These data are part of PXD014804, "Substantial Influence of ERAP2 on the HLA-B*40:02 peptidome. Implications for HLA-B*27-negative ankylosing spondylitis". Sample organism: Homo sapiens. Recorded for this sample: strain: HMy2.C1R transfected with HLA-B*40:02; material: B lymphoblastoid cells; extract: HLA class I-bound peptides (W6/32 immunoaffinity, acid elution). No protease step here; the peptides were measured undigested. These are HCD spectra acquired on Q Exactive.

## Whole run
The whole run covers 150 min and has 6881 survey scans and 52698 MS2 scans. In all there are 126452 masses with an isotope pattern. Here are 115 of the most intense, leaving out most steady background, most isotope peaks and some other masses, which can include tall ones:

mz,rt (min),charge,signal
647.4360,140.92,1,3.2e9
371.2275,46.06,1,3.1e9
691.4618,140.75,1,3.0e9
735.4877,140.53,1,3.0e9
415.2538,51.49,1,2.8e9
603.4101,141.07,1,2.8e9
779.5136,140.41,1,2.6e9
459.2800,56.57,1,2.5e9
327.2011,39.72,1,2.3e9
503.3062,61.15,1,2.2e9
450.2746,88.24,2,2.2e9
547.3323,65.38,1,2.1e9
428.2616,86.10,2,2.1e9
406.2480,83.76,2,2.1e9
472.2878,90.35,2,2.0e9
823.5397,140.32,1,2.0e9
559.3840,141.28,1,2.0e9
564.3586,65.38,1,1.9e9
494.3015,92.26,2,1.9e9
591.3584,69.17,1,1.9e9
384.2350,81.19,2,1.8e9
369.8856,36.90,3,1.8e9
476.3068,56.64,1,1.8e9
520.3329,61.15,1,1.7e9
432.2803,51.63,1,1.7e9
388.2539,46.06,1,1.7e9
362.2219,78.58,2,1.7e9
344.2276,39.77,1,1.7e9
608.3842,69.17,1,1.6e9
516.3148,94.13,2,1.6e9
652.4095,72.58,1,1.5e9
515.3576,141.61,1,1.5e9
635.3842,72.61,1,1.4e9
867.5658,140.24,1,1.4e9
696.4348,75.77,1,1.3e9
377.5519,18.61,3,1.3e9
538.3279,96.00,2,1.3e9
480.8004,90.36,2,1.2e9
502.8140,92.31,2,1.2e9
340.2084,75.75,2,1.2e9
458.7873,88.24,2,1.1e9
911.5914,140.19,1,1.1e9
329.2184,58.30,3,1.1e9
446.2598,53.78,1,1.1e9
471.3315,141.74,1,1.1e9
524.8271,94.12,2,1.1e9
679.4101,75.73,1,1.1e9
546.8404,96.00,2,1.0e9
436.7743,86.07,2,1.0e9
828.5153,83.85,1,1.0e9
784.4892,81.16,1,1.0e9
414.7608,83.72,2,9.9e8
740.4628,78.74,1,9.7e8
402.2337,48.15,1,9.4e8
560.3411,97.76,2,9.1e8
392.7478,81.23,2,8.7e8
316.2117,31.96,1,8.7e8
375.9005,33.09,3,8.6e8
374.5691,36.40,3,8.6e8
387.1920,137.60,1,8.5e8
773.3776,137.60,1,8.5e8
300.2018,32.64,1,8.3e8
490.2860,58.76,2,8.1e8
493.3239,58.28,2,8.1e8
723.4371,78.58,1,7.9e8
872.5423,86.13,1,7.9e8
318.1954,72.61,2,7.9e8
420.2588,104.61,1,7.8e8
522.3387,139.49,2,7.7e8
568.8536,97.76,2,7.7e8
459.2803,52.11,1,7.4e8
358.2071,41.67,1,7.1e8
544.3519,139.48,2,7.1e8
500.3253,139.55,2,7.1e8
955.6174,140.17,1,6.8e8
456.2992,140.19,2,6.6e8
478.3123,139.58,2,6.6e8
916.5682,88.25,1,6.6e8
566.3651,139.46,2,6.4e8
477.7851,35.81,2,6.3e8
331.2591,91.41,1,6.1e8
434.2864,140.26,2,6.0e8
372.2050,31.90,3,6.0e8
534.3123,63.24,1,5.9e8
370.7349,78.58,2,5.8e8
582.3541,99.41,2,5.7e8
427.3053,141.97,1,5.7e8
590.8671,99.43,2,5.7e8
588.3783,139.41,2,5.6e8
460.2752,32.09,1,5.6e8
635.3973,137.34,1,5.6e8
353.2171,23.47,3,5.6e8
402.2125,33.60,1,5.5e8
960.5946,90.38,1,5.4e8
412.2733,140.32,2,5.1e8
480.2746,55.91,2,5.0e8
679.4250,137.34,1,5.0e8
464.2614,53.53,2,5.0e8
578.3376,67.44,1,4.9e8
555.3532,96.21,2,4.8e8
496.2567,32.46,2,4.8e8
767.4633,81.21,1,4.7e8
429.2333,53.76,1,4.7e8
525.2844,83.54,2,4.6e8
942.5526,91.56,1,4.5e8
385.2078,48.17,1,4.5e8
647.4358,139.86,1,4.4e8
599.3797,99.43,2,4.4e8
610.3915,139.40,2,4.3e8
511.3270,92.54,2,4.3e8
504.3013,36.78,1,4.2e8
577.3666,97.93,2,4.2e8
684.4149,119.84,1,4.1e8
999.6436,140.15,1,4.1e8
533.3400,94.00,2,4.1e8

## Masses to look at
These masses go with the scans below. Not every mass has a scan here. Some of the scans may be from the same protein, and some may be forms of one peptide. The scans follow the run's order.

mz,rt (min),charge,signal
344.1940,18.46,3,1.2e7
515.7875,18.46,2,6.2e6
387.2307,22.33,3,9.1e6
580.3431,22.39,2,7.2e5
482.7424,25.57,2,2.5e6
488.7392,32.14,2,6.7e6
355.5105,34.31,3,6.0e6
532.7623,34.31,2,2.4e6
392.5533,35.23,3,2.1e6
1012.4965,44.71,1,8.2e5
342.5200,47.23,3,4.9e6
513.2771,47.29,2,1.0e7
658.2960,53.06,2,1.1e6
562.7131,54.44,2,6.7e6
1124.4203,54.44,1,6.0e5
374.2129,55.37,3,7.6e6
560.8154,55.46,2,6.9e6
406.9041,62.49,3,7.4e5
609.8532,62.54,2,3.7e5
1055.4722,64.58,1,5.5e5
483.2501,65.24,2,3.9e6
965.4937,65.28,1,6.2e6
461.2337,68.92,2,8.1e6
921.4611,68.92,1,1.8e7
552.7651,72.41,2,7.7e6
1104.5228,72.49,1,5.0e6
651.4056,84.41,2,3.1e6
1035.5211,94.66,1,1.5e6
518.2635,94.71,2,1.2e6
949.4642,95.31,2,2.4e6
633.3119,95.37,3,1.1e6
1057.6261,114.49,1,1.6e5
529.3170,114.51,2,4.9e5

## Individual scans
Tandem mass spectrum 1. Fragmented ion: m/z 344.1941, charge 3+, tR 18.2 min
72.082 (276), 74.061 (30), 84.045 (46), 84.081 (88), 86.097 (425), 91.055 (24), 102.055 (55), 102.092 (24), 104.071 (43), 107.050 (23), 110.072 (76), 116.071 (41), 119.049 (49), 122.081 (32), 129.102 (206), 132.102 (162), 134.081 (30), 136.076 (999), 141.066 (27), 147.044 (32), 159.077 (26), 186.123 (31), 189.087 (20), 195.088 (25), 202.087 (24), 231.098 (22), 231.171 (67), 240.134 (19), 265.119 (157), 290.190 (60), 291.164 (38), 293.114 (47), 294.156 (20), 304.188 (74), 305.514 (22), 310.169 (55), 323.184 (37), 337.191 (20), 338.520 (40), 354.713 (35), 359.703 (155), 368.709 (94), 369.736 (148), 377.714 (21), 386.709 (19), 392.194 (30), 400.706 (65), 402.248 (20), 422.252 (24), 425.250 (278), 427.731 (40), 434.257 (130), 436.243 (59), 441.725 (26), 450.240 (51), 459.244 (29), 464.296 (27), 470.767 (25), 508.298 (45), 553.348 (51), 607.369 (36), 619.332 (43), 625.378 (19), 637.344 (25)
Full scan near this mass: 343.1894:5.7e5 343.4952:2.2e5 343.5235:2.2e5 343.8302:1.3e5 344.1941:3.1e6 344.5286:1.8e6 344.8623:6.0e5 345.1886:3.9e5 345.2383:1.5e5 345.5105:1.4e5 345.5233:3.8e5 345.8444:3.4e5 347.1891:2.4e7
Sequence: YEGKKGHVL - 99%
From: Nuclear receptor corepressor 2 (NCOR2, Q9Y618)
Marked peaks: 132.102 -> y1 +L; 231.171 -> y2 +V; 425.250 -> y4 +GH; 553.348 -> y5 +K; 369.736 -> y7^2 +GK; 434.257 -> y8^2 +E; 293.114 -> b2 +YE; 400.706 -> b7^2; 450.240 -> b8^2 +V; 392.194 -> b7-17^2; 441.725 -> b8-17^2; 265.119 -> a2; 338.520 -> prec-17^3; 186.123 -> int GK; 195.088 -> int GH; 294.156 -> int GHV; 323.184 -> int KGH; 422.252 -> int KGHV; 72.082 -> imm(V); 84.045 -> imm(E-18); 84.081 -> imm(K-17); 86.097 -> imm(L/I); 102.055 -> imm(E); 110.072 -> imm(H); 136.076 -> imm(Y)

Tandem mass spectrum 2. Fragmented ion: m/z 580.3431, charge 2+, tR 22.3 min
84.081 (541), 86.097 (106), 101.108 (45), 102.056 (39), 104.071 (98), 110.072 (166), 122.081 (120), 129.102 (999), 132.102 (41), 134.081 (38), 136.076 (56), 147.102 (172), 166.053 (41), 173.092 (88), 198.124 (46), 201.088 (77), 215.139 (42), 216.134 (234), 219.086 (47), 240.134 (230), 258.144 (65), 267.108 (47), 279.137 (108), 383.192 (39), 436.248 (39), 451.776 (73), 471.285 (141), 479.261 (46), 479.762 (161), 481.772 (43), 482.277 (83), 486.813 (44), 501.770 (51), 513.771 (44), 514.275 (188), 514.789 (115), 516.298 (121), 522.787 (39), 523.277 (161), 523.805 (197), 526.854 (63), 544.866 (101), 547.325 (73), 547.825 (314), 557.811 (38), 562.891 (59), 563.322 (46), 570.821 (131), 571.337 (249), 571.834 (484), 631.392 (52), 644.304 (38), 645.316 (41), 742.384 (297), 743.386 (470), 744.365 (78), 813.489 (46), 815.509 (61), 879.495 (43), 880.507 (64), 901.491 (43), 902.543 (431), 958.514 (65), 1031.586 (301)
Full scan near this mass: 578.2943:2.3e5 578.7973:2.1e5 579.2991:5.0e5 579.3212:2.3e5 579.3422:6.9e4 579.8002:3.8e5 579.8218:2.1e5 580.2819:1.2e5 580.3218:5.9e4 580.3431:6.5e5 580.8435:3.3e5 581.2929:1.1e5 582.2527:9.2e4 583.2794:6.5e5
Sequence: KESALRKQSL - 99%
From: Transforming acidic coiled-coil-containing protein 3 (TACC3, Q9Y6A5)
Marked peaks: 132.102 -> y1 +L; 631.392 -> y5; 815.509 -> y7 +AL; 902.543 -> y8 +S; 451.776 -> y8^2; 1031.586 -> y9 +E; 516.298 -> y9^2; 258.144 -> b2 +KE; 813.489 -> b7; 471.285 -> b8^2 +Q; 514.789 -> b9^2 +S; 240.134 -> b2-18; 101.108 -> a1; 571.337 -> prec-18^2; 571.834 -> prec-17^2; 84.081 -> imm(K-17); 86.097 -> imm(L/I); 102.056 -> imm(E)

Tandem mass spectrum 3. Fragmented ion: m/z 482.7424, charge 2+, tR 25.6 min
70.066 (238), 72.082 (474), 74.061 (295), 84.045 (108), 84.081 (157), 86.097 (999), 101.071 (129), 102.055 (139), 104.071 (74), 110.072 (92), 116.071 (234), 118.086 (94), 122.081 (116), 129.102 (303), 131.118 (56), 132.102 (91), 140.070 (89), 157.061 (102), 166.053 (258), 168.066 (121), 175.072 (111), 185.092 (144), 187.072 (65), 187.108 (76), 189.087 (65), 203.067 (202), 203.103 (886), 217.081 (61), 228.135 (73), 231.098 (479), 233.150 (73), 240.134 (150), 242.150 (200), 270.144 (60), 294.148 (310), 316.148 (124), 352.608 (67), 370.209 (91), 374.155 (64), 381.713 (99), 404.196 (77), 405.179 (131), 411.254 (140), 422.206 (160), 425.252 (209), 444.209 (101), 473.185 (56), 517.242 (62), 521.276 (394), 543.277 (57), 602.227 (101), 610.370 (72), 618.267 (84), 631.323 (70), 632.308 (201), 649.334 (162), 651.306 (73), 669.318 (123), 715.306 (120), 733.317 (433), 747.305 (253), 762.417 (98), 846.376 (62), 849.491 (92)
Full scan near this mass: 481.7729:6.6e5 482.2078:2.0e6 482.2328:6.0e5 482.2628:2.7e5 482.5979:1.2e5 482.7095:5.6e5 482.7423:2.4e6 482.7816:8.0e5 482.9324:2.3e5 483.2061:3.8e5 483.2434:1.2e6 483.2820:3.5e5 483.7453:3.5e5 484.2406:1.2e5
Sequence: SDLQVQKM(+15.99) - 99%
From: WD repeat- and FYVE domain-containing protein 4 (WDFY4, Q6ZS81)
Marked peaks: 166.053 -> y1 +M(+15.99); 294.148 -> y2 +K; 422.206 -> y3 +Q; 521.276 -> y4 +V; 649.334 -> y5 +Q; 762.417 -> y6 +L; 381.713 -> y6^2; 203.067 -> b2 +SD; 316.148 -> b3 +L; 444.209 -> b4 +Q; 543.277 -> b5 +V; 102.055 -> y1-64; 404.196 -> y3-18; 405.179 -> y3-17; 632.308 -> y5-17; 175.072 -> a2; 72.082 -> imm(V); 84.045 -> imm(Q-17); 84.081 -> imm(K-17); 86.097 -> imm(L/I); 101.071 -> imm(Q)

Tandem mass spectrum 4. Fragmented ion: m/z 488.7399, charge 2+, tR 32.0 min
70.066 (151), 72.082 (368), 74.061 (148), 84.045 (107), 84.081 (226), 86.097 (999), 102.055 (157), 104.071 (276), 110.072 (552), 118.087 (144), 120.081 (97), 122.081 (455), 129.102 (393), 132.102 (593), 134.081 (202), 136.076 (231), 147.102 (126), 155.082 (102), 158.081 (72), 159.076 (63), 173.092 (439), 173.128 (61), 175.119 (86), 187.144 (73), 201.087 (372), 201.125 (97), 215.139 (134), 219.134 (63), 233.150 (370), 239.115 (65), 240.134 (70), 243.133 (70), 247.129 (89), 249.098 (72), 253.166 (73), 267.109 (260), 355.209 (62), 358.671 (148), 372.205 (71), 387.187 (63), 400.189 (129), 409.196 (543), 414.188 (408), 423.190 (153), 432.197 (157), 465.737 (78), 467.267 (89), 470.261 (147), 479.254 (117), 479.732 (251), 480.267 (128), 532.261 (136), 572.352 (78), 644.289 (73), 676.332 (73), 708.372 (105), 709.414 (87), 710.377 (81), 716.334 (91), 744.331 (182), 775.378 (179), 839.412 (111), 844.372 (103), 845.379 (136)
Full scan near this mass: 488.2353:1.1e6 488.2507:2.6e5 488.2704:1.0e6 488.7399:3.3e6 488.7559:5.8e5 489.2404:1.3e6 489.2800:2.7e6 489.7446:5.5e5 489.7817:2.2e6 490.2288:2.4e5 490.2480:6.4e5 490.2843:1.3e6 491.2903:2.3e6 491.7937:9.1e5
Sequence: HEKEGYTI - 95%
From: Clustered mitochondria protein homolog (CLUH, O75153)
Marked peaks: 132.102 -> y1 +I; 233.150 -> y2 +T; 710.377 -> y6; 839.412 -> y7 +E; 267.109 -> b2 +HE; 744.331 -> b6; 845.379 -> b7 +T; 423.190 -> b7^2; 215.139 -> y2-18; 249.098 -> b2-18; 414.188 -> b7-18^2; 239.115 -> a2; 716.334 -> a6; 479.732 -> prec-18^2; 387.187 -> int EKE; 74.061 -> imm(T); 84.045 -> imm(E-18); 84.081 -> imm(K-17); 86.097 -> imm(L/I); 102.055 -> imm(E); 110.072 -> imm(H); 136.076 -> imm(Y)

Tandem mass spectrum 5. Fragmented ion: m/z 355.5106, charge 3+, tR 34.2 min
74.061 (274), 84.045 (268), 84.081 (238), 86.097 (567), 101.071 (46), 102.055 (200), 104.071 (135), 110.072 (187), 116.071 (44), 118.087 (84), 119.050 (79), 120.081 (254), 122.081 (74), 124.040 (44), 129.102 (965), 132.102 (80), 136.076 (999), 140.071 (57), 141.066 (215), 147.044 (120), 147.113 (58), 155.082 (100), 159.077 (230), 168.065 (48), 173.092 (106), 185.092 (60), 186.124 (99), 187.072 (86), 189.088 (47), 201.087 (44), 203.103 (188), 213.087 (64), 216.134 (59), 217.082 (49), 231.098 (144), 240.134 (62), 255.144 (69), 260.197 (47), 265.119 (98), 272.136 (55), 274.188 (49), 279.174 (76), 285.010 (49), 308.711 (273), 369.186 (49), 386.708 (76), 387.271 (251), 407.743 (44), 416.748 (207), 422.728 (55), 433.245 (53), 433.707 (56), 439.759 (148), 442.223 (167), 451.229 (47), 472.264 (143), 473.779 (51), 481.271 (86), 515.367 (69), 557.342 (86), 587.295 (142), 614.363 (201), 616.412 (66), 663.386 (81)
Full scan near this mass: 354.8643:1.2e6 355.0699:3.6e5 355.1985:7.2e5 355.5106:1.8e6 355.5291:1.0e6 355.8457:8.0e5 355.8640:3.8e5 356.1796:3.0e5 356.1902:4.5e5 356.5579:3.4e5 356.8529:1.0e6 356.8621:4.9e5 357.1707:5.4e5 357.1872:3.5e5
Sequence: YEGKFANHV - 99%
From: Gasdermin-E (GSDME, O60443)
Marked peaks: 118.087 -> y1 +V; 255.144 -> y2 +H; 369.186 -> y3 +N; 587.295 -> y5 +FA; 386.708 -> y7^2 +GK; 451.229 -> y8^2 +E; 442.223 -> y8-18^2; 265.119 -> a2; 84.045 -> imm(E-18); 84.081 -> imm(K-17); 102.055 -> imm(E); 110.072 -> imm(H); 120.081 -> imm(F); 136.076 -> imm(Y)

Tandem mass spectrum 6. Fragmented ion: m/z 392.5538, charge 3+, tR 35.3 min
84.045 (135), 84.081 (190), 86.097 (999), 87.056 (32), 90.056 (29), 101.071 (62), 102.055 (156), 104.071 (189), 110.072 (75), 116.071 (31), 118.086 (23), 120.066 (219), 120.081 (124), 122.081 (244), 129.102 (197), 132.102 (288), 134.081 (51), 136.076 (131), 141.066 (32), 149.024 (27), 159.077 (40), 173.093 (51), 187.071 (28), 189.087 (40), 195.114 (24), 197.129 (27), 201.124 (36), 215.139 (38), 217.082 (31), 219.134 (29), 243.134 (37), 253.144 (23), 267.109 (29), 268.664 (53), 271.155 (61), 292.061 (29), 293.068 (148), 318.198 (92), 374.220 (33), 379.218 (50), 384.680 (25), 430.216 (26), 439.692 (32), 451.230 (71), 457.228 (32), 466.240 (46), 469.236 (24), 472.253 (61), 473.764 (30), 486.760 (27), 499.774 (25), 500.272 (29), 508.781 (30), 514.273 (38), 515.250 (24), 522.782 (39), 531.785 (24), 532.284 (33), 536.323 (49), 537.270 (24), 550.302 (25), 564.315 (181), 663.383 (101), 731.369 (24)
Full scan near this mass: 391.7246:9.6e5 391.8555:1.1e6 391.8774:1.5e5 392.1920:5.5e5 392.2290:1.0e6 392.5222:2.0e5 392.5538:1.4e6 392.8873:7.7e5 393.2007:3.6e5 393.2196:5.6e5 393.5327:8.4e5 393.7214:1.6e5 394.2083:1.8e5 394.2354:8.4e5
Sequence: no reliable match

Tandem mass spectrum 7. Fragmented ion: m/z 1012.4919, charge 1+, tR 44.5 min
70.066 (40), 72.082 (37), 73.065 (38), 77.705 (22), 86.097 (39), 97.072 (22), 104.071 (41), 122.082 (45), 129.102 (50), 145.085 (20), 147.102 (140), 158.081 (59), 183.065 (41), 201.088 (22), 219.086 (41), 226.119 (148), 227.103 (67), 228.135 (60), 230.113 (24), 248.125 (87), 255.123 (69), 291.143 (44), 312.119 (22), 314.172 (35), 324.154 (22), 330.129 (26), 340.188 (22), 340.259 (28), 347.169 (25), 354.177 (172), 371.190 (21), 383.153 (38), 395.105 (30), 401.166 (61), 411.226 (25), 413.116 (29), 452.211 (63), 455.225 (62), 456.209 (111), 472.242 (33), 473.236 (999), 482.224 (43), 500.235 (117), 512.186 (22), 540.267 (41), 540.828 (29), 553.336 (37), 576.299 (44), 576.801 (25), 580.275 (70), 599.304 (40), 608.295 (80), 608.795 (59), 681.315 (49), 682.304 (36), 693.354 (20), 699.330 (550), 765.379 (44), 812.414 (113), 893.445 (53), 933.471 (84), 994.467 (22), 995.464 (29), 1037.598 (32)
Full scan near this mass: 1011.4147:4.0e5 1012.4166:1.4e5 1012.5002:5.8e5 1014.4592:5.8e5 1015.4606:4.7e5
Sequence: AELPEPQQT - 99%
From: Gasdermin-E (GSDME, O60443)
Marked peaks: 248.125 -> y2 +QT; 473.236 -> y4 +PQ; 699.330 -> y6 +PE; 812.414 -> y7 +L; 201.088 -> b2 +AE; 314.172 -> b3 +L; 411.226 -> b4 +P; 540.267 -> b5 +E; 765.379 -> b7 +PQ; 893.445 -> b8 +Q; 230.113 -> y2-18; 455.225 -> y4-18; 456.209 -> y4-17; 681.315 -> y6-18; 682.304 -> y6-17; 995.464 -> prec-17; 226.119 -> int PQ; 227.103 -> int PE; 324.154 -> int PEP; 340.188 -> int ELP; 354.177 -> int PQQ; 580.275 -> int PEPQQ; 70.066 -> imm(P); 86.097 -> imm(L/I)

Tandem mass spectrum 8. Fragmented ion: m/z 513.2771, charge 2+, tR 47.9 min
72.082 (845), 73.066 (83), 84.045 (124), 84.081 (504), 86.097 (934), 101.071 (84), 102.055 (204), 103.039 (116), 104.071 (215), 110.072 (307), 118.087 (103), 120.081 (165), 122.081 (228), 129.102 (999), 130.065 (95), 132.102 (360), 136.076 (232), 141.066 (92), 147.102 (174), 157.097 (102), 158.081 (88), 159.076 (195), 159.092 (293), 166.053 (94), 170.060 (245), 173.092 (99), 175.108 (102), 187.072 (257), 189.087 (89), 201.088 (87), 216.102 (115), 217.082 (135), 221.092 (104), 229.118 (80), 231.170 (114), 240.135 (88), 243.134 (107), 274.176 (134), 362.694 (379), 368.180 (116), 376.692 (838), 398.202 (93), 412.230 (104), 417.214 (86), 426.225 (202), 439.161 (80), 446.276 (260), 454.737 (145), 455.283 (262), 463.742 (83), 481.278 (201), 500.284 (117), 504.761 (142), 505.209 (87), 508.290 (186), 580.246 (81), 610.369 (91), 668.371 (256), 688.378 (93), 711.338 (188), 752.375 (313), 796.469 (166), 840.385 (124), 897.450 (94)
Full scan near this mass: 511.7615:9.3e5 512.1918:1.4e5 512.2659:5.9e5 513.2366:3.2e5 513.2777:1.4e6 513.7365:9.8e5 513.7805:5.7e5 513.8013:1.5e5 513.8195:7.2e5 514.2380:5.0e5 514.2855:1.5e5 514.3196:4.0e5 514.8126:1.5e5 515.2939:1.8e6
Sequence: KEM(+15.99)LPHVGV - 99%
From: DNA-directed RNA polymerase II subunit RPB2 (POLR2B, P30876)
Marked peaks: 118.087 -> y1 +V; 175.108 -> y2 +G; 274.176 -> y3 +V; 508.290 -> y5 +PH; 897.450 -> y8 +EM(+15.99)L; 752.375 -> b6; 376.692 -> b6^2; 426.225 -> b7^2 +V; 454.737 -> b8^2 +G; 157.097 -> y2-18; 240.135 -> b2-18; 688.378 -> b6-64; 368.180 -> b6-17^2; 481.278 -> prec-64^2; 504.761 -> prec-17^2; 72.082 -> imm(V); 84.045 -> imm(E-18); 84.081 -> imm(K-17); 86.097 -> imm(L/I); 102.055 -> imm(E); 110.072 -> imm(H)

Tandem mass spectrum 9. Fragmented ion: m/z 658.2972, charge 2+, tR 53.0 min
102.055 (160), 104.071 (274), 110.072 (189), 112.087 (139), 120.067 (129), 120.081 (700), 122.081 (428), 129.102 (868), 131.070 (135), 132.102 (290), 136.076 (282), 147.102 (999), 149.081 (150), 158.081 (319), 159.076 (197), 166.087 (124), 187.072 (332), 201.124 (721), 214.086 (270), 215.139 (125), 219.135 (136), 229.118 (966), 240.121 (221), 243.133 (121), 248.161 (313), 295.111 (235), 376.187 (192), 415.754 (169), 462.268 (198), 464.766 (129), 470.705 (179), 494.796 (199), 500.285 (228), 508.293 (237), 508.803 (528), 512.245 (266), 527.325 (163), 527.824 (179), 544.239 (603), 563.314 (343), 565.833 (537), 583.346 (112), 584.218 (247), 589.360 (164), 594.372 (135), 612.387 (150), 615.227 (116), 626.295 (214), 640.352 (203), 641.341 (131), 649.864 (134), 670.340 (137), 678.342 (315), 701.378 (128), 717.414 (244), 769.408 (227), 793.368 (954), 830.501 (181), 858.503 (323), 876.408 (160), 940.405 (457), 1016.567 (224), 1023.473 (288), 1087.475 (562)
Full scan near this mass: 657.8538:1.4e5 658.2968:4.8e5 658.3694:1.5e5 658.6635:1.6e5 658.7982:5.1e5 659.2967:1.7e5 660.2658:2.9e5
Sequence: VEFM(+15.99)DDTSRSI - 99%
From: Small ribosomal subunit protein eS28 (RPS28, P62857)
Marked peaks: 132.102 -> y1 +I; 219.135 -> y2 +S; 462.268 -> y4 +SR; 563.314 -> y5 +T; 678.342 -> y6 +D; 793.368 -> y7 +D; 940.405 -> y8 +M(+15.99); 470.705 -> y8^2; 1087.475 -> y9 +F; 544.239 -> y9^2; 229.118 -> b2 +VE; 376.187 -> b3 +F; 876.408 -> y8-64; 1023.473 -> y9-64; 201.124 -> a2; 626.295 -> prec-64^2; 102.055 -> imm(E); 112.087 -> imm(R-17); 120.081 -> imm(F)

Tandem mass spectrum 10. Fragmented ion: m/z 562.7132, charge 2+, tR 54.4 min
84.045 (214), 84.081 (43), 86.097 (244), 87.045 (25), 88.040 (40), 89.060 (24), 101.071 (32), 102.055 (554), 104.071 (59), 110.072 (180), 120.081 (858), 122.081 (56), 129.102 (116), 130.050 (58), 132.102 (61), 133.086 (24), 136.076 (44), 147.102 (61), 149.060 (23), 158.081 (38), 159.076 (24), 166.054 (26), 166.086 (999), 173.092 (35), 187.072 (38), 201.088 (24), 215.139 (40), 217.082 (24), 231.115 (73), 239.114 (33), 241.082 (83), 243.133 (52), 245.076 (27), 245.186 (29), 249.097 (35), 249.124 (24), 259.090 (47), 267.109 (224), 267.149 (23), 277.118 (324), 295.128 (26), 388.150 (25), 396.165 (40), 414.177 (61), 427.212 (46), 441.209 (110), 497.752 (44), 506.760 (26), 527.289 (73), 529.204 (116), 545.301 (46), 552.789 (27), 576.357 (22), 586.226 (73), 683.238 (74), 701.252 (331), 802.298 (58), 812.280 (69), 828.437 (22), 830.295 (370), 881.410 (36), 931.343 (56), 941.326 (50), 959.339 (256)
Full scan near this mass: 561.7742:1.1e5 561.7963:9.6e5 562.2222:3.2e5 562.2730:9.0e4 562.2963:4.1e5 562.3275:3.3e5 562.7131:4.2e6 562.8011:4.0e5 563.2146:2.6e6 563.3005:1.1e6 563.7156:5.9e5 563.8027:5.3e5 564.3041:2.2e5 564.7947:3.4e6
Sequence: HEFDGDEEF - 99%
From: HLA class II histocompatibility antigen, DQ alpha 2 chain (HLA-DQA2, P01906)
Marked peaks: 166.086 -> y1 +F; 295.128 -> y2 +E; 267.109 -> b2 +HE; 414.177 -> b3 +F; 529.204 -> b4 +D; 586.226 -> b5 +G; 701.252 -> b6 +D; 830.295 -> b7 +E; 959.339 -> b8 +E; 277.118 -> y2-18; 249.097 -> b2-18; 396.165 -> b3-18; 683.238 -> b6-18; 812.280 -> b7-18; 941.326 -> b8-18; 239.114 -> a2; 802.298 -> a7; 931.343 -> a8; 217.082 -> int DE-28; 245.076 -> int DE; 84.045 -> imm(E-18); 88.040 -> imm(D); 102.055 -> imm(E); 110.072 -> imm(H); 120.081 -> imm(F)

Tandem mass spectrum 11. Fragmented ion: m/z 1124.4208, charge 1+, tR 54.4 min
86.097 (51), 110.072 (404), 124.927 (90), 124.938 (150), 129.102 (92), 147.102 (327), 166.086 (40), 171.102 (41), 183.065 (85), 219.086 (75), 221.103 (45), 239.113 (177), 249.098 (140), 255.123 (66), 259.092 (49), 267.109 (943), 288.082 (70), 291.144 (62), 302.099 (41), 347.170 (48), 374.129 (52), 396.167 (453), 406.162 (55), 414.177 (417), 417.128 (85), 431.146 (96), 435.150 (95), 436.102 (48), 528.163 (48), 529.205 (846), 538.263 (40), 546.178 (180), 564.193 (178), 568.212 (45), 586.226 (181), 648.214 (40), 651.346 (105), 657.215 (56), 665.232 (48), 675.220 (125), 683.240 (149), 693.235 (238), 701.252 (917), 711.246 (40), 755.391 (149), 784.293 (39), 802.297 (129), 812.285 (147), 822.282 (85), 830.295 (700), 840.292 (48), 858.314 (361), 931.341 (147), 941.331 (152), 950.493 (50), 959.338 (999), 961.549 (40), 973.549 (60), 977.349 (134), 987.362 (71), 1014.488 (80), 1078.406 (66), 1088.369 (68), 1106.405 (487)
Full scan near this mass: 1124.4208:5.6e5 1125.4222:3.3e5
Same neutral mass as scan 10, in a different charge state and at about the same time. The peaks in common include that scan's b2, b3, b4, b5, b6, b7, b8 and y1.
Sequence: HEFDGDEEF - 99%
From: HLA class II histocompatibility antigen, DQ alpha 2 chain (HLA-DQA2, P01906)
Marked peaks: 166.086 -> y1 +F; 711.246 -> y6; 858.314 -> y7 +F; 987.362 -> y8 +E; 267.109 -> b2 +HE; 414.177 -> b3 +F; 529.205 -> b4 +D; 586.226 -> b5 +G; 701.252 -> b6 +D; 830.295 -> b7 +E; 959.338 -> b8 +E; 406.162 -> y3-18; 693.235 -> y6-18; 568.212 -> b5-18; 683.240 -> b6-18; 812.285 -> b7-18; 941.331 -> b8-18; 239.113 -> a2; 802.297 -> a7; 931.341 -> a8; 1106.405 -> prec-18; 259.092 -> int EE; 288.082 -> int DGD; 302.099 -> int GDE; 417.128 -> int DGDE; 435.150 -> int FDGD; 110.072 -> imm(H)

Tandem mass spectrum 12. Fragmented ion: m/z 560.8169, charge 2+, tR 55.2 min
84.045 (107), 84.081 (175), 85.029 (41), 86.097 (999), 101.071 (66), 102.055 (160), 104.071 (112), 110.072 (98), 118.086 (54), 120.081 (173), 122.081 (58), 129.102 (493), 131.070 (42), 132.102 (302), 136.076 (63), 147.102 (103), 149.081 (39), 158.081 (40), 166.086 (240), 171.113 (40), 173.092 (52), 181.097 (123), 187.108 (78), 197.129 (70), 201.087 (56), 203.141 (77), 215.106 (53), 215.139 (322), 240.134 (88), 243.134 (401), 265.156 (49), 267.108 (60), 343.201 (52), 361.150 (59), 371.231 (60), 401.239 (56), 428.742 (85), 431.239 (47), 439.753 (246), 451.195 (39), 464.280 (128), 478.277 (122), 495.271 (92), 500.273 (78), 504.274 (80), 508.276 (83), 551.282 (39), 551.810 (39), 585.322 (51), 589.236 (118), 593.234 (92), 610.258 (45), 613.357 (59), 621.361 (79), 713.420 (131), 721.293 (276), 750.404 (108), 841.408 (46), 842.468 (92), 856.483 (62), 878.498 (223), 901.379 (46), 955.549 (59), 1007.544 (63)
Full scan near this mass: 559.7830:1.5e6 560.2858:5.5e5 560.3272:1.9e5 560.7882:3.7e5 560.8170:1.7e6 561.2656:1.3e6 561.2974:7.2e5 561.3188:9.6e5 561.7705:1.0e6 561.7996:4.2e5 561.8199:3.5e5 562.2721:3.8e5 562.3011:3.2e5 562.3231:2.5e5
Sequence: IEKEIKDVF - 99%
From: DNA-directed RNA polymerase I subunit RPA1 (POLR1A, O95602)
Marked peaks: 166.086 -> y1 +F; 265.156 -> y2 +V; 508.276 -> y4 +KD; 621.361 -> y5 +I; 750.404 -> y6 +E; 878.498 -> y7 +K; 439.753 -> y7^2; 1007.544 -> y8 +E; 504.274 -> y8^2; 243.134 -> b2 +IE; 371.231 -> b3 +K; 500.273 -> b4 +E; 613.357 -> b5 +I; 856.483 -> b7 +KD; 428.742 -> b7^2; 955.549 -> b8 +V; 478.277 -> b8^2; 431.239 -> y7-17^2; 495.271 -> y8-18^2; 215.139 -> a2; 551.810 -> prec-18^2; 84.045 -> imm(E-18); 84.081 -> imm(K-17); 86.097 -> imm(L/I); 102.055 -> imm(E); 120.081 -> imm(F)

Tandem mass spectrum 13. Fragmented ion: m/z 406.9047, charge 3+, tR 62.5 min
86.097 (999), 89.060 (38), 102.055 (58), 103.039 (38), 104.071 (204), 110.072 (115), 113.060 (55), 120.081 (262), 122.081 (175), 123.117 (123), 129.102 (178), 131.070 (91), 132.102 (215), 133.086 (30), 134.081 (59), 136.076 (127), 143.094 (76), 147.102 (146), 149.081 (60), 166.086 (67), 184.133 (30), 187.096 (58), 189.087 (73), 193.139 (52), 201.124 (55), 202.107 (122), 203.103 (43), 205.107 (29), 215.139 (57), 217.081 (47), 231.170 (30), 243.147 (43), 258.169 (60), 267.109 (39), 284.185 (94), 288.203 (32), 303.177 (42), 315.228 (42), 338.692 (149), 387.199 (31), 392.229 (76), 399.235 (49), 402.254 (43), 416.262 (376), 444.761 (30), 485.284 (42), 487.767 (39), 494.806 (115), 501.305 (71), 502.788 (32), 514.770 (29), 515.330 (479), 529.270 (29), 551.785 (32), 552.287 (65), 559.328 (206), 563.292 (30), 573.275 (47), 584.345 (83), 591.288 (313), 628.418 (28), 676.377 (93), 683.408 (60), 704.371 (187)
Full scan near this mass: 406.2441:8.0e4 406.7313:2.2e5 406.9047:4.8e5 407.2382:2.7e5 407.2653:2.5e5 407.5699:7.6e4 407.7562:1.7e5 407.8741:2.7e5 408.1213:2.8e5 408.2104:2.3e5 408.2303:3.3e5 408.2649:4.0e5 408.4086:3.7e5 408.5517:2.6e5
Sequence: TERFGIVQRL - 99%
From: Gasdermin-E (GSDME, O60443)
Marked peaks: 132.102 -> y1 +L; 288.203 -> y2 +R; 416.262 -> y3 +Q; 515.330 -> y4 +V; 258.169 -> y4^2; 628.418 -> y5 +I; 494.806 -> y8^2 +RFG; 559.328 -> y9^2 +E; 387.199 -> b3 +TER; 591.288 -> b5 +FG; 704.371 -> b6 +I; 399.235 -> y3-17; 573.275 -> b5-18; 203.103 -> a2; 563.292 -> a5; 676.377 -> a6; 86.097 -> imm(L/I); 102.055 -> imm(E); 120.081 -> imm(F)

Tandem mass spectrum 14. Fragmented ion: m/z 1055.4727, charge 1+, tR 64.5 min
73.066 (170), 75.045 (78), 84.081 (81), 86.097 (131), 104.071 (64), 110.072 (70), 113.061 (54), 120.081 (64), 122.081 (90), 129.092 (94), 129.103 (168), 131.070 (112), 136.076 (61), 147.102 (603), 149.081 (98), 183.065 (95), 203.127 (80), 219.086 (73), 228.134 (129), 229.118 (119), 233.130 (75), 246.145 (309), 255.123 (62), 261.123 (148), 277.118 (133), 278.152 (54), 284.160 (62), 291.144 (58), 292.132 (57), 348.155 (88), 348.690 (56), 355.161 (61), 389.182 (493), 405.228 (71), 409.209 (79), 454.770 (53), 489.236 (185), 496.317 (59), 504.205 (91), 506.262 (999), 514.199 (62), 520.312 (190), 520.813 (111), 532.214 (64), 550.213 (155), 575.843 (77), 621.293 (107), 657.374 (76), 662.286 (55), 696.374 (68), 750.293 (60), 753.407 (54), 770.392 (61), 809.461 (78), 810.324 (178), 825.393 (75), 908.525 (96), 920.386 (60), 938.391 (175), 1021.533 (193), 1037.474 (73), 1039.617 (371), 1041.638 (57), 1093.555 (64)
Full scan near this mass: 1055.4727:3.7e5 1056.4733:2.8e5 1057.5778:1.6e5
Sequence: FEASDPYQV - 99%
From: DNA-directed RNA polymerase II subunit RPB2 (POLR2B, P30876)
Marked peaks: 246.145 -> y2 +QV; 409.209 -> y3 +Y; 506.262 -> y4 +P; 621.293 -> y5 +D; 277.118 -> b2 +FE; 348.155 -> b3 +A; 550.213 -> b5 +SD; 810.324 -> b7 +PY; 938.391 -> b8 +Q; 228.134 -> y2-18; 489.236 -> y4-17; 920.386 -> b8-18; 389.182 -> int PYQ; 504.205 -> int DPYQ; 120.081 -> imm(F); 136.076 -> imm(Y)

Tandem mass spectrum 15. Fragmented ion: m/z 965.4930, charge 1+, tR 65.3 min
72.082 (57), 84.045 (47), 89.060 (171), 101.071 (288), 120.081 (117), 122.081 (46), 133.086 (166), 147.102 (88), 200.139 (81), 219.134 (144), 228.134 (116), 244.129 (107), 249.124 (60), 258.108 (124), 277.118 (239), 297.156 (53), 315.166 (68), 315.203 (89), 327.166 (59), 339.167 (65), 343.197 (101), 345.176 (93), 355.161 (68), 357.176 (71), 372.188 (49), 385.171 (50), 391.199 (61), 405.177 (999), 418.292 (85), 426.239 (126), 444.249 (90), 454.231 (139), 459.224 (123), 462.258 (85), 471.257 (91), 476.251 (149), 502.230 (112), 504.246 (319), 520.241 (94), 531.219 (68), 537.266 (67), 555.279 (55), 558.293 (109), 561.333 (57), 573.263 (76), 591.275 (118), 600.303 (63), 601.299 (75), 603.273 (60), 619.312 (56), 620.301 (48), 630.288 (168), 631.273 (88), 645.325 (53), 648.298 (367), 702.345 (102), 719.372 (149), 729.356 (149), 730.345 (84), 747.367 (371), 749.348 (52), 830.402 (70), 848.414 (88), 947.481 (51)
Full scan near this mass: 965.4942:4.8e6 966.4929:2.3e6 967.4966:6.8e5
Sequence: FEQVSGVTV - 99%
From: Hyccin (HYCC1, Q9BYI3)
Marked peaks: 219.134 -> y2 +TV; 462.258 -> y5 +SGV; 277.118 -> b2 +FE; 405.177 -> b3 +Q; 504.246 -> b4 +V; 591.275 -> b5 +S; 648.298 -> b6 +G; 747.367 -> b7 +V; 848.414 -> b8 +T; 444.249 -> y5-18; 573.263 -> b5-18; 630.288 -> b6-18; 631.273 -> b6-17; 729.356 -> b7-18; 730.345 -> b7-17; 830.402 -> b8-18; 249.124 -> a2; 476.251 -> a4; 620.301 -> a6; 719.372 -> a7; 947.481 -> prec-18; 200.139 -> int QV-28; 228.134 -> int QV; 244.129 -> int VSG; 258.108 -> int EQ; 297.156 -> int QVS-18; 315.166 -> int QVS; 339.167 -> int EQV-18; 343.197 -> int VSGV; 345.176 -> int SGVT; 357.176 -> int EQV; 372.188 -> int QVSG; 72.082 -> imm(V); 84.045 -> imm(E-18); 101.071 -> imm(Q); 120.081 -> imm(F)

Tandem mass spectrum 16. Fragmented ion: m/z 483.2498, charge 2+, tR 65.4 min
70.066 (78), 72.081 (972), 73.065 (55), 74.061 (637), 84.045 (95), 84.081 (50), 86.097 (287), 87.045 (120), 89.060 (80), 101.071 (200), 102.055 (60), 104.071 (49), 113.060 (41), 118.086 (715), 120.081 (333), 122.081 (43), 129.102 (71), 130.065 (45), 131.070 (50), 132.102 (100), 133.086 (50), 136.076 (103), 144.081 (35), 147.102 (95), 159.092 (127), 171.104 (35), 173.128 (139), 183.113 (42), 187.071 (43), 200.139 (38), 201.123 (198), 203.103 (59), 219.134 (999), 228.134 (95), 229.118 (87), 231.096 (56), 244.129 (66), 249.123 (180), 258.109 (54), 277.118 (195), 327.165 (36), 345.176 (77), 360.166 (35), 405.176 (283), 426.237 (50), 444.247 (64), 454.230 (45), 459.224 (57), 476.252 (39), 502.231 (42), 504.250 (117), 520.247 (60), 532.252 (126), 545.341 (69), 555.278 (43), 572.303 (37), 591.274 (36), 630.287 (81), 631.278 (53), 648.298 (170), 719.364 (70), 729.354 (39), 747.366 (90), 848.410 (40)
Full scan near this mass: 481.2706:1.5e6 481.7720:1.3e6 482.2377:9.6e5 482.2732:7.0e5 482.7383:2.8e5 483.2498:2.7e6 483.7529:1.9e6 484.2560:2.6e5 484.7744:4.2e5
The same neutral mass as scan 15, in a different charge state and at about the same time. Recurring here: scan 15's b2, b3, b4, b5, b6, b7, b8 and y2.
Sequence: FEQVSGVTV - 99%
From: Hyccin (HYCC1, Q9BYI3)
Marked peaks: 118.086 -> y1 +V; 219.134 -> y2 +T; 277.118 -> b2 +FE; 405.176 -> b3 +Q; 504.250 -> b4 +V; 591.274 -> b5 +S; 648.298 -> b6 +G; 747.366 -> b7 +V; 848.410 -> b8 +T; 201.123 -> y2-18; 444.247 -> y5-18; 630.287 -> b6-18; 631.278 -> b6-17; 729.354 -> b7-18; 249.123 -> a2; 476.252 -> a4; 200.139 -> int QV-28; 228.134 -> int QV; 244.129 -> int VSG; 258.109 -> int EQ; 345.176 -> int SGVT; 72.081 -> imm(V); 74.061 -> imm(T); 84.045 -> imm(E-18); 101.071 -> imm(Q); 102.055 -> imm(E); 120.081 -> imm(F)

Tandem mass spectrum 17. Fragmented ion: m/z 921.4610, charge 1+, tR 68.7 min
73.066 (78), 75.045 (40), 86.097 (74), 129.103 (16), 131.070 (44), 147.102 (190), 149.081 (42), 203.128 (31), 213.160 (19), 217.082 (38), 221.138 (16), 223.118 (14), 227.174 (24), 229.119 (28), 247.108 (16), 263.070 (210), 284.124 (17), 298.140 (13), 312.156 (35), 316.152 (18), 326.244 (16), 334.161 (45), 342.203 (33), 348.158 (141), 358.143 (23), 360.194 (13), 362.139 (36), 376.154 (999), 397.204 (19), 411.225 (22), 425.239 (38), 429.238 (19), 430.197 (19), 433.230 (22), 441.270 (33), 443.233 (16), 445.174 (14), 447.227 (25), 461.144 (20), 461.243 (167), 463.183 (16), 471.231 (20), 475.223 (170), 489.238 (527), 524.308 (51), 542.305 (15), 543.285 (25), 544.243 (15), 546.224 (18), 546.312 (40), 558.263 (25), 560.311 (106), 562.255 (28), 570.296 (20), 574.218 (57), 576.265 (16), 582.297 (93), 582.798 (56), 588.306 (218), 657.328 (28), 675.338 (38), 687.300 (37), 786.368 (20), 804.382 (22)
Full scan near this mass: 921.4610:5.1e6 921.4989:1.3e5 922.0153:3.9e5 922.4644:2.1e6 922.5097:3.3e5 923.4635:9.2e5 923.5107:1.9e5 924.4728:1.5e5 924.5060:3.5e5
Sequence: M(+15.99)DIIVSEV - 99%
From: DNA-directed RNA polymerase II subunit RPB2 (POLR2B, P30876)
Marked peaks: 334.161 -> y3 +SEV; 433.230 -> y4 +V; 546.312 -> y5 +I; 263.070 -> b2 +M(+15.99)D; 376.154 -> b3 +I; 489.238 -> b4 +I; 588.306 -> b5 +V; 675.338 -> b6 +S; 804.382 -> b7 +E; 229.119 -> y2-18; 316.152 -> y3-18; 312.156 -> b3-64; 425.239 -> b4-64; 471.231 -> b4-18; 524.308 -> b5-64; 570.296 -> b5-18; 657.328 -> b6-18; 786.368 -> b7-18; 348.158 -> a3; 461.243 -> a4; 560.311 -> a5; 213.160 -> int IV; 217.082 -> int SE; 227.174 -> int II; 326.244 -> int IIV; 342.203 -> int DII; 441.270 -> int DIIV; 86.097 -> imm(L/I)

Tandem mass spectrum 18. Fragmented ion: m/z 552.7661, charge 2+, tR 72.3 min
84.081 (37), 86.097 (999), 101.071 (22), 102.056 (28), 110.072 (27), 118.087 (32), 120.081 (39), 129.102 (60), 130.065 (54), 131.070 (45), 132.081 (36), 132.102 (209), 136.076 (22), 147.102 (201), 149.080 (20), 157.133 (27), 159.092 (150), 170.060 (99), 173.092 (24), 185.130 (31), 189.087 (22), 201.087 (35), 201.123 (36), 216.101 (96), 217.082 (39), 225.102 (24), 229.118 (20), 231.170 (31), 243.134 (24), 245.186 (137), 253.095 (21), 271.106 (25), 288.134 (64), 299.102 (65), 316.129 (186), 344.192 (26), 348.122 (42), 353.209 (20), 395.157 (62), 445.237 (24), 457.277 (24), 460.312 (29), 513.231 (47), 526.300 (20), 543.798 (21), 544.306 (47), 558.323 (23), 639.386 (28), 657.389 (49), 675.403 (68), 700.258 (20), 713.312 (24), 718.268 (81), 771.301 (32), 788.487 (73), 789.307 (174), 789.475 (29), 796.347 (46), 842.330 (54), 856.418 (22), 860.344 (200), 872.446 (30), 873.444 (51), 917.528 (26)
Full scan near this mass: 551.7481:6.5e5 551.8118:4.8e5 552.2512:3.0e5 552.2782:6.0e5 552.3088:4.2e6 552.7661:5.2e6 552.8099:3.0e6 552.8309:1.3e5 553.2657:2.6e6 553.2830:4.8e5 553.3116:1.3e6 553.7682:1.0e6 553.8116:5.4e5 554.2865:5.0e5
Sequence: AEM(+15.99)PDSAAALL - 99%
From: Gasdermin-E (GSDME, O60443)
Marked peaks: 132.102 -> y1 +L; 245.186 -> y2 +L; 201.087 -> b2 +AE; 348.122 -> b3 +M(+15.99); 718.268 -> b7; 789.307 -> b8 +A; 860.344 -> b9 +A; 700.258 -> b7-18; 771.301 -> b8-18; 796.347 -> b9-64; 842.330 -> b9-18; 173.092 -> a2; 157.133 -> int AL-28; 185.130 -> int AL; 513.231 -> int PDSAAA; 86.097 -> imm(L/I); 102.056 -> imm(E)
Probable second peptide in the scan: WEISQKTVL (2+, m/z 552.31): 231.170 -> y2; 316.129 -> b2; 460.312 -> y4; 675.403 -> y6; 788.487 -> y7; 873.444 -> b7; 917.528 -> y8

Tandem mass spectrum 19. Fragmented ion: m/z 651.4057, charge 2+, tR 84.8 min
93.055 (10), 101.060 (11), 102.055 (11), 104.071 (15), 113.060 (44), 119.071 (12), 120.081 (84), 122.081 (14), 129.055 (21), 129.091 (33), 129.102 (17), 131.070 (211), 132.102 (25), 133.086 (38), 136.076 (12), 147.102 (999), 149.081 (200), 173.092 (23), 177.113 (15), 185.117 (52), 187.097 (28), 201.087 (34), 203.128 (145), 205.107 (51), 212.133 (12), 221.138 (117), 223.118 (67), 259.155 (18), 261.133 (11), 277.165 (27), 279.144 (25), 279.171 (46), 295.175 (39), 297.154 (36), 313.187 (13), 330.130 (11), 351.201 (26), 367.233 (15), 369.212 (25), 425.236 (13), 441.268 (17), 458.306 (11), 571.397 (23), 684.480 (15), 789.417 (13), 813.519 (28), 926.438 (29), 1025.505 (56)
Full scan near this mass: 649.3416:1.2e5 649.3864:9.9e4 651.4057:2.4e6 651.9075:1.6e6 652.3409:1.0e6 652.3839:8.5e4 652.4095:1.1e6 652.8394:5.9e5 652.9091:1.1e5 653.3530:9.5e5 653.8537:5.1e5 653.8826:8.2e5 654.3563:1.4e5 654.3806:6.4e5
Sequence: no reliable match

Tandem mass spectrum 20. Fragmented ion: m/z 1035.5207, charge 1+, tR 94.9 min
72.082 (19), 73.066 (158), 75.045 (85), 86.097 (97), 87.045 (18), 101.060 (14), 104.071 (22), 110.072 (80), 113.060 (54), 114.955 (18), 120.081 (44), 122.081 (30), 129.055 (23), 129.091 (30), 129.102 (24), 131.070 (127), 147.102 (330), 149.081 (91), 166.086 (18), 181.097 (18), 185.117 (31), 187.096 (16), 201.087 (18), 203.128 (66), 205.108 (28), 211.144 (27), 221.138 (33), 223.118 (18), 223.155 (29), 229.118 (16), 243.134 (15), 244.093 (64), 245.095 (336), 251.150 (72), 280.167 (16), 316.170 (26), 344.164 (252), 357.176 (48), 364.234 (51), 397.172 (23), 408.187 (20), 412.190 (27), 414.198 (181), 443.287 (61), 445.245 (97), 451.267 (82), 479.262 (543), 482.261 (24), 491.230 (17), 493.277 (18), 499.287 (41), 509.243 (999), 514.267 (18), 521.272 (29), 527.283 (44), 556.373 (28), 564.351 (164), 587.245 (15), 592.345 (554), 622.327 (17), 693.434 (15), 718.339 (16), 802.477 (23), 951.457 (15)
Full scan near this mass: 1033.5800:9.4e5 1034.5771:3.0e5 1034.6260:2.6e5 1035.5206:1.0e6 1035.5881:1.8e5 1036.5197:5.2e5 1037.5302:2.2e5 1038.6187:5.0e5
Sequence: NEIGIPM(+15.99)VF - 99%
From: DNA-directed RNA polymerase I subunit RPA1 (POLR1A, O95602)
Marked peaks: 166.086 -> y1 +F; 412.190 -> y3 +M(+15.99)V; 509.243 -> y4 +P; 622.327 -> y5 +I; 244.093 -> b2 +NE; 357.176 -> b3 +I; 414.198 -> b4 +G; 527.283 -> b5 +I; 445.245 -> y4-64; 491.230 -> y4-18; 397.172 -> b4-17; 499.287 -> a5; 344.164 -> int PM(+15.99)V; 72.082 -> imm(V); 86.097 -> imm(L/I); 120.081 -> imm(F)

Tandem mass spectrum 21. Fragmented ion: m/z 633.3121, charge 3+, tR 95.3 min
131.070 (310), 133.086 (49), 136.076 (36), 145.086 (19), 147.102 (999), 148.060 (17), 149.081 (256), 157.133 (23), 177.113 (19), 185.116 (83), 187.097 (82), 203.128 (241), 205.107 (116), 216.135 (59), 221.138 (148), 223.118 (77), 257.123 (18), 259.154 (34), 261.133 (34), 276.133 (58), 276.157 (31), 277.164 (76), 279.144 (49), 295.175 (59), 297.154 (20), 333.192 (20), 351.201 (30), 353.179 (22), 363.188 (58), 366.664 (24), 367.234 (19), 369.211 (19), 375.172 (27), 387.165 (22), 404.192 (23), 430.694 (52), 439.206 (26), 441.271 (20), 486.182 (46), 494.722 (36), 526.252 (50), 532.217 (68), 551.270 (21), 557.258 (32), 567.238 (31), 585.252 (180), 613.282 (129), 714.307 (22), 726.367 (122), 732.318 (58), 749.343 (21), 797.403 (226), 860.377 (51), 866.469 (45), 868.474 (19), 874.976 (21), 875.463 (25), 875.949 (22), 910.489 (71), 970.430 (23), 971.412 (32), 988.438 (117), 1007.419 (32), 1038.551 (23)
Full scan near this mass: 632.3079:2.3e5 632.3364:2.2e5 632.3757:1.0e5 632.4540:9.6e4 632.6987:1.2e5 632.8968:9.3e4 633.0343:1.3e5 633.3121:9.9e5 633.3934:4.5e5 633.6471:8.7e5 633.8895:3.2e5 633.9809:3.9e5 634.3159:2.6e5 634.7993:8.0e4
Sequence: SPDDAVFQQIALSYSKE - 99%
From: Carboxypeptidase D (CPD, O75976)
Marked peaks: 148.060 -> y1 +E; 276.157 -> y2 +K; 363.188 -> y3 +S; 526.252 -> y4 +Y; 613.282 -> y5 +S; 726.367 -> y6 +L; 797.403 -> y7 +A; 910.489 -> y8 +I; 1038.551 -> y9 +Q; 486.182 -> b5; 585.252 -> b6 +V; 732.318 -> b7 +F; 860.377 -> b8 +Q; 988.438 -> b9 +Q; 567.238 -> b6-18; 714.307 -> b7-18; 970.430 -> b9-18; 971.412 -> b9-17; 557.258 -> a6; 404.192 -> int FQQ; 136.076 -> imm(Y)

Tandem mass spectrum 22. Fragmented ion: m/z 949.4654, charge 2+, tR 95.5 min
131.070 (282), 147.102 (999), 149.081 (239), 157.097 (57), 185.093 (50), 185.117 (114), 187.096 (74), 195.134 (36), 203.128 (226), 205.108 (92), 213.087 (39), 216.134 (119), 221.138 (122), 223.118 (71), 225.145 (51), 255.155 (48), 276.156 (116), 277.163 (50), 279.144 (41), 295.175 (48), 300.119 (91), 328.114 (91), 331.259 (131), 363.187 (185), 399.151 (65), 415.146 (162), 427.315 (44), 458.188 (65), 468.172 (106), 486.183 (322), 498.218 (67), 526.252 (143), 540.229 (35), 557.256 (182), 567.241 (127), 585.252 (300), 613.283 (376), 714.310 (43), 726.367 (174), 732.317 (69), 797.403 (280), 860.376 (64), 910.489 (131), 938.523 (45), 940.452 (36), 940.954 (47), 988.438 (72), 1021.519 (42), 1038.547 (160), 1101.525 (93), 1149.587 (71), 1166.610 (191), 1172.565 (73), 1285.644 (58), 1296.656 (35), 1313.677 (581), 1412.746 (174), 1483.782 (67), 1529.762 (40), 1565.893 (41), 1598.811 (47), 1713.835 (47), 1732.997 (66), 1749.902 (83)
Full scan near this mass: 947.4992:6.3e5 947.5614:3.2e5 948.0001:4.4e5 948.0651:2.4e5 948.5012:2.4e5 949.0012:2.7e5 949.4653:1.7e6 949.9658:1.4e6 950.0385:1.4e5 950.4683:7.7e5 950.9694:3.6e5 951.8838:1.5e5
The same neutral mass as scan 21, in a different charge state and at about the same time. The peaks in common include scan 21's y2, y3, y4, y5, y6, y7, y8 and y9.
Sequence: SPDDAVFQQIALSYSKE - 99%
From: Carboxypeptidase D (CPD, O75976)
Marked peaks: 276.156 -> y2 +KE; 363.187 -> y3 +S; 526.252 -> y4 +Y; 613.283 -> y5 +S; 726.367 -> y6 +L; 797.403 -> y7 +A; 910.489 -> y8 +I; 1038.547 -> y9 +Q; 1166.610 -> y10 +Q; 1313.677 -> y11 +F; 1412.746 -> y12 +V; 1483.782 -> y13 +A; 1598.811 -> y14 +D; 1713.835 -> y15 +D; 185.093 -> b2 +SP; 300.119 -> b3 +D; 415.146 -> b4 +D; 486.183 -> b5 +A; 585.252 -> b6 +V; 732.317 -> b7 +F; 860.376 -> b8 +Q; 988.438 -> b9 +Q; 1101.525 -> b10 +I; 1172.565 -> b11 +A; 1285.644 -> b12 +L; 1021.519 -> y9-17; 1149.587 -> y10-17; 1296.656 -> y11-17; 468.172 -> b5-18; 567.241 -> b6-18; 714.310 -> b7-18; 157.097 -> a2; 458.188 -> a5; 557.256 -> a6; 940.452 -> prec-18^2; 940.954 -> prec-17^2; 213.087 -> int PD; 216.134 -> int SK; 328.114 -> int PDD; 399.151 -> int PDDA; 498.218 -> int PDDAV

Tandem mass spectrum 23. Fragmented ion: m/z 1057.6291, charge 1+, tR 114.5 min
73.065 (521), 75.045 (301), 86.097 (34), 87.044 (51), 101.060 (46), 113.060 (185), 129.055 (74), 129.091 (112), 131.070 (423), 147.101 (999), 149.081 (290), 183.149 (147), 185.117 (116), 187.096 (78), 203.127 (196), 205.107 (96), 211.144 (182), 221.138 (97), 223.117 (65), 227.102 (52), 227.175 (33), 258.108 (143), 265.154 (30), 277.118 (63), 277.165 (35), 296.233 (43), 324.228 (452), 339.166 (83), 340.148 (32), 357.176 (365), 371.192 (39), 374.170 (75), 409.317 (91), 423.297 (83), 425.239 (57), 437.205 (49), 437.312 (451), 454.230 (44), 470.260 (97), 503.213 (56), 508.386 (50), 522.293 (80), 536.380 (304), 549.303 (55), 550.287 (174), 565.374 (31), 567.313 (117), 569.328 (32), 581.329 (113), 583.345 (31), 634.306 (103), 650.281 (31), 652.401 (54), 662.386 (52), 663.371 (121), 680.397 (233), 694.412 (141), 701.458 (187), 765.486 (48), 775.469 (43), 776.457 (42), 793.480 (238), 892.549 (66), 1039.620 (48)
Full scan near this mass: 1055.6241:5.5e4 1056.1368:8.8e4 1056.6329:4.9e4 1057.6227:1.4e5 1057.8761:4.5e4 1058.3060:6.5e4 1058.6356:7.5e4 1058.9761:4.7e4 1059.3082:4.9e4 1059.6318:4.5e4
Sequence: QEVPIIIVF - 99%
From: DNA-directed RNA polymerase II subunit RPB2 (POLR2B, P30876)
Marked peaks: 265.154 -> y2 +VF; 701.458 -> y6; 258.108 -> b2 +QE; 357.176 -> b3 +V; 454.230 -> b4 +P; 567.313 -> b5 +I; 680.397 -> b6 +I; 793.480 -> b7 +I; 892.549 -> b8 +V; 437.205 -> b4-17; 549.303 -> b5-18; 550.287 -> b5-17; 662.386 -> b6-18; 663.371 -> b6-17; 775.469 -> b7-18; 776.457 -> b7-17; 652.401 -> a6; 765.486 -> a7; 1039.620 -> prec-18; 324.228 -> int PII; 423.297 -> int VPII; 437.312 -> int PIII; 536.380 -> int PIIIV; 86.097 -> imm(L/I)

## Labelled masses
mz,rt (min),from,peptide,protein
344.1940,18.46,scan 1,YEGKKGHVL,NCOR2
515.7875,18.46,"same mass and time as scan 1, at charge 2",YEGKKGHVL,NCOR2
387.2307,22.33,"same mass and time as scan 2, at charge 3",KESALRKQSL,TACC3
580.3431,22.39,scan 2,KESALRKQSL,TACC3
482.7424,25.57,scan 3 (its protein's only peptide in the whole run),SDLQVQKM(+15.99),WDFY4 (rests on one peptide)
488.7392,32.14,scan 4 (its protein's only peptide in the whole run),HEKEGYTI,CLUH (rests on one peptide)
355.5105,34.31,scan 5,YEGKFANHV,GSDME
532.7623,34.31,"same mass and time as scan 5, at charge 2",YEGKFANHV,GSDME
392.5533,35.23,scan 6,no label,-
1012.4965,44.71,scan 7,AELPEPQQT,GSDME
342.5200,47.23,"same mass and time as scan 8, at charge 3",KEM(+15.99)LPHVGV,POLR2B
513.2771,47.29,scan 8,KEM(+15.99)LPHVGV,POLR2B
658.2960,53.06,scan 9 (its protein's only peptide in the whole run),VEFM(+15.99)DDTSRSI,RPS28 (rests on one peptide)
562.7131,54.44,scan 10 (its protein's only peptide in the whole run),HEFDGDEEF,HLA-DQA2 (rests on one peptide)
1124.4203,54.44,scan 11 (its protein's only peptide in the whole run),HEFDGDEEF,HLA-DQA2 (rests on one peptide)
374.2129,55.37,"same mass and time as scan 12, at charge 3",IEKEIKDVF,POLR1A
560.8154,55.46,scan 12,IEKEIKDVF,POLR1A
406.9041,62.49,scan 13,TERFGIVQRL,GSDME
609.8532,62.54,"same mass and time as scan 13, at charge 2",TERFGIVQRL,GSDME
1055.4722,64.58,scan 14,FEASDPYQV,POLR2B
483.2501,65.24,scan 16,FEQVSGVTV,HYCC1
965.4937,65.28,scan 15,FEQVSGVTV,HYCC1
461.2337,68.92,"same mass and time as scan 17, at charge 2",M(+15.99)DIIVSEV,POLR2B
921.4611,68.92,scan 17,M(+15.99)DIIVSEV,POLR2B
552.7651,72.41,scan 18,AEM(+15.99)PDSAAALL,GSDME
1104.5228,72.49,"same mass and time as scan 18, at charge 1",AEM(+15.99)PDSAAALL,GSDME
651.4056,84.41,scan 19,no label,-
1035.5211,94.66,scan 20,NEIGIPM(+15.99)VF,POLR1A
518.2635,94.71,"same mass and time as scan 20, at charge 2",NEIGIPM(+15.99)VF,POLR1A
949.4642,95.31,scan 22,SPDDAVFQQIALSYSKE,CPD
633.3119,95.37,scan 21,SPDDAVFQQIALSYSKE,CPD
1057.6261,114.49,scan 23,QEVPIIIVF,POLR2B
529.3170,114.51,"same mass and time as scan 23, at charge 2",QEVPIIIVF,POLR2B

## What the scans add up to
- Scans 5, 7, 13 and 18: 4 peptides of Gasdermin-E (GSDME, O60443). These scans cover residues 80-88, 300-308, 394-404 and 442-451 of its 496 residues.
- Scans 8, 14, 17 and 23: 4 peptides of DNA-directed RNA polymerase II subunit RPB2 (POLR2B, P30876). These scans cover residues 265-273, 345-353, 594-601 and 1108-1116 of its 1174 residues.
- Scans 12 and 20: 2 peptides of DNA-directed RNA polymerase I subunit RPA1 (POLR1A, O95602). These scans cover residues 454-462 and 1621-1629 of its 1720 residues.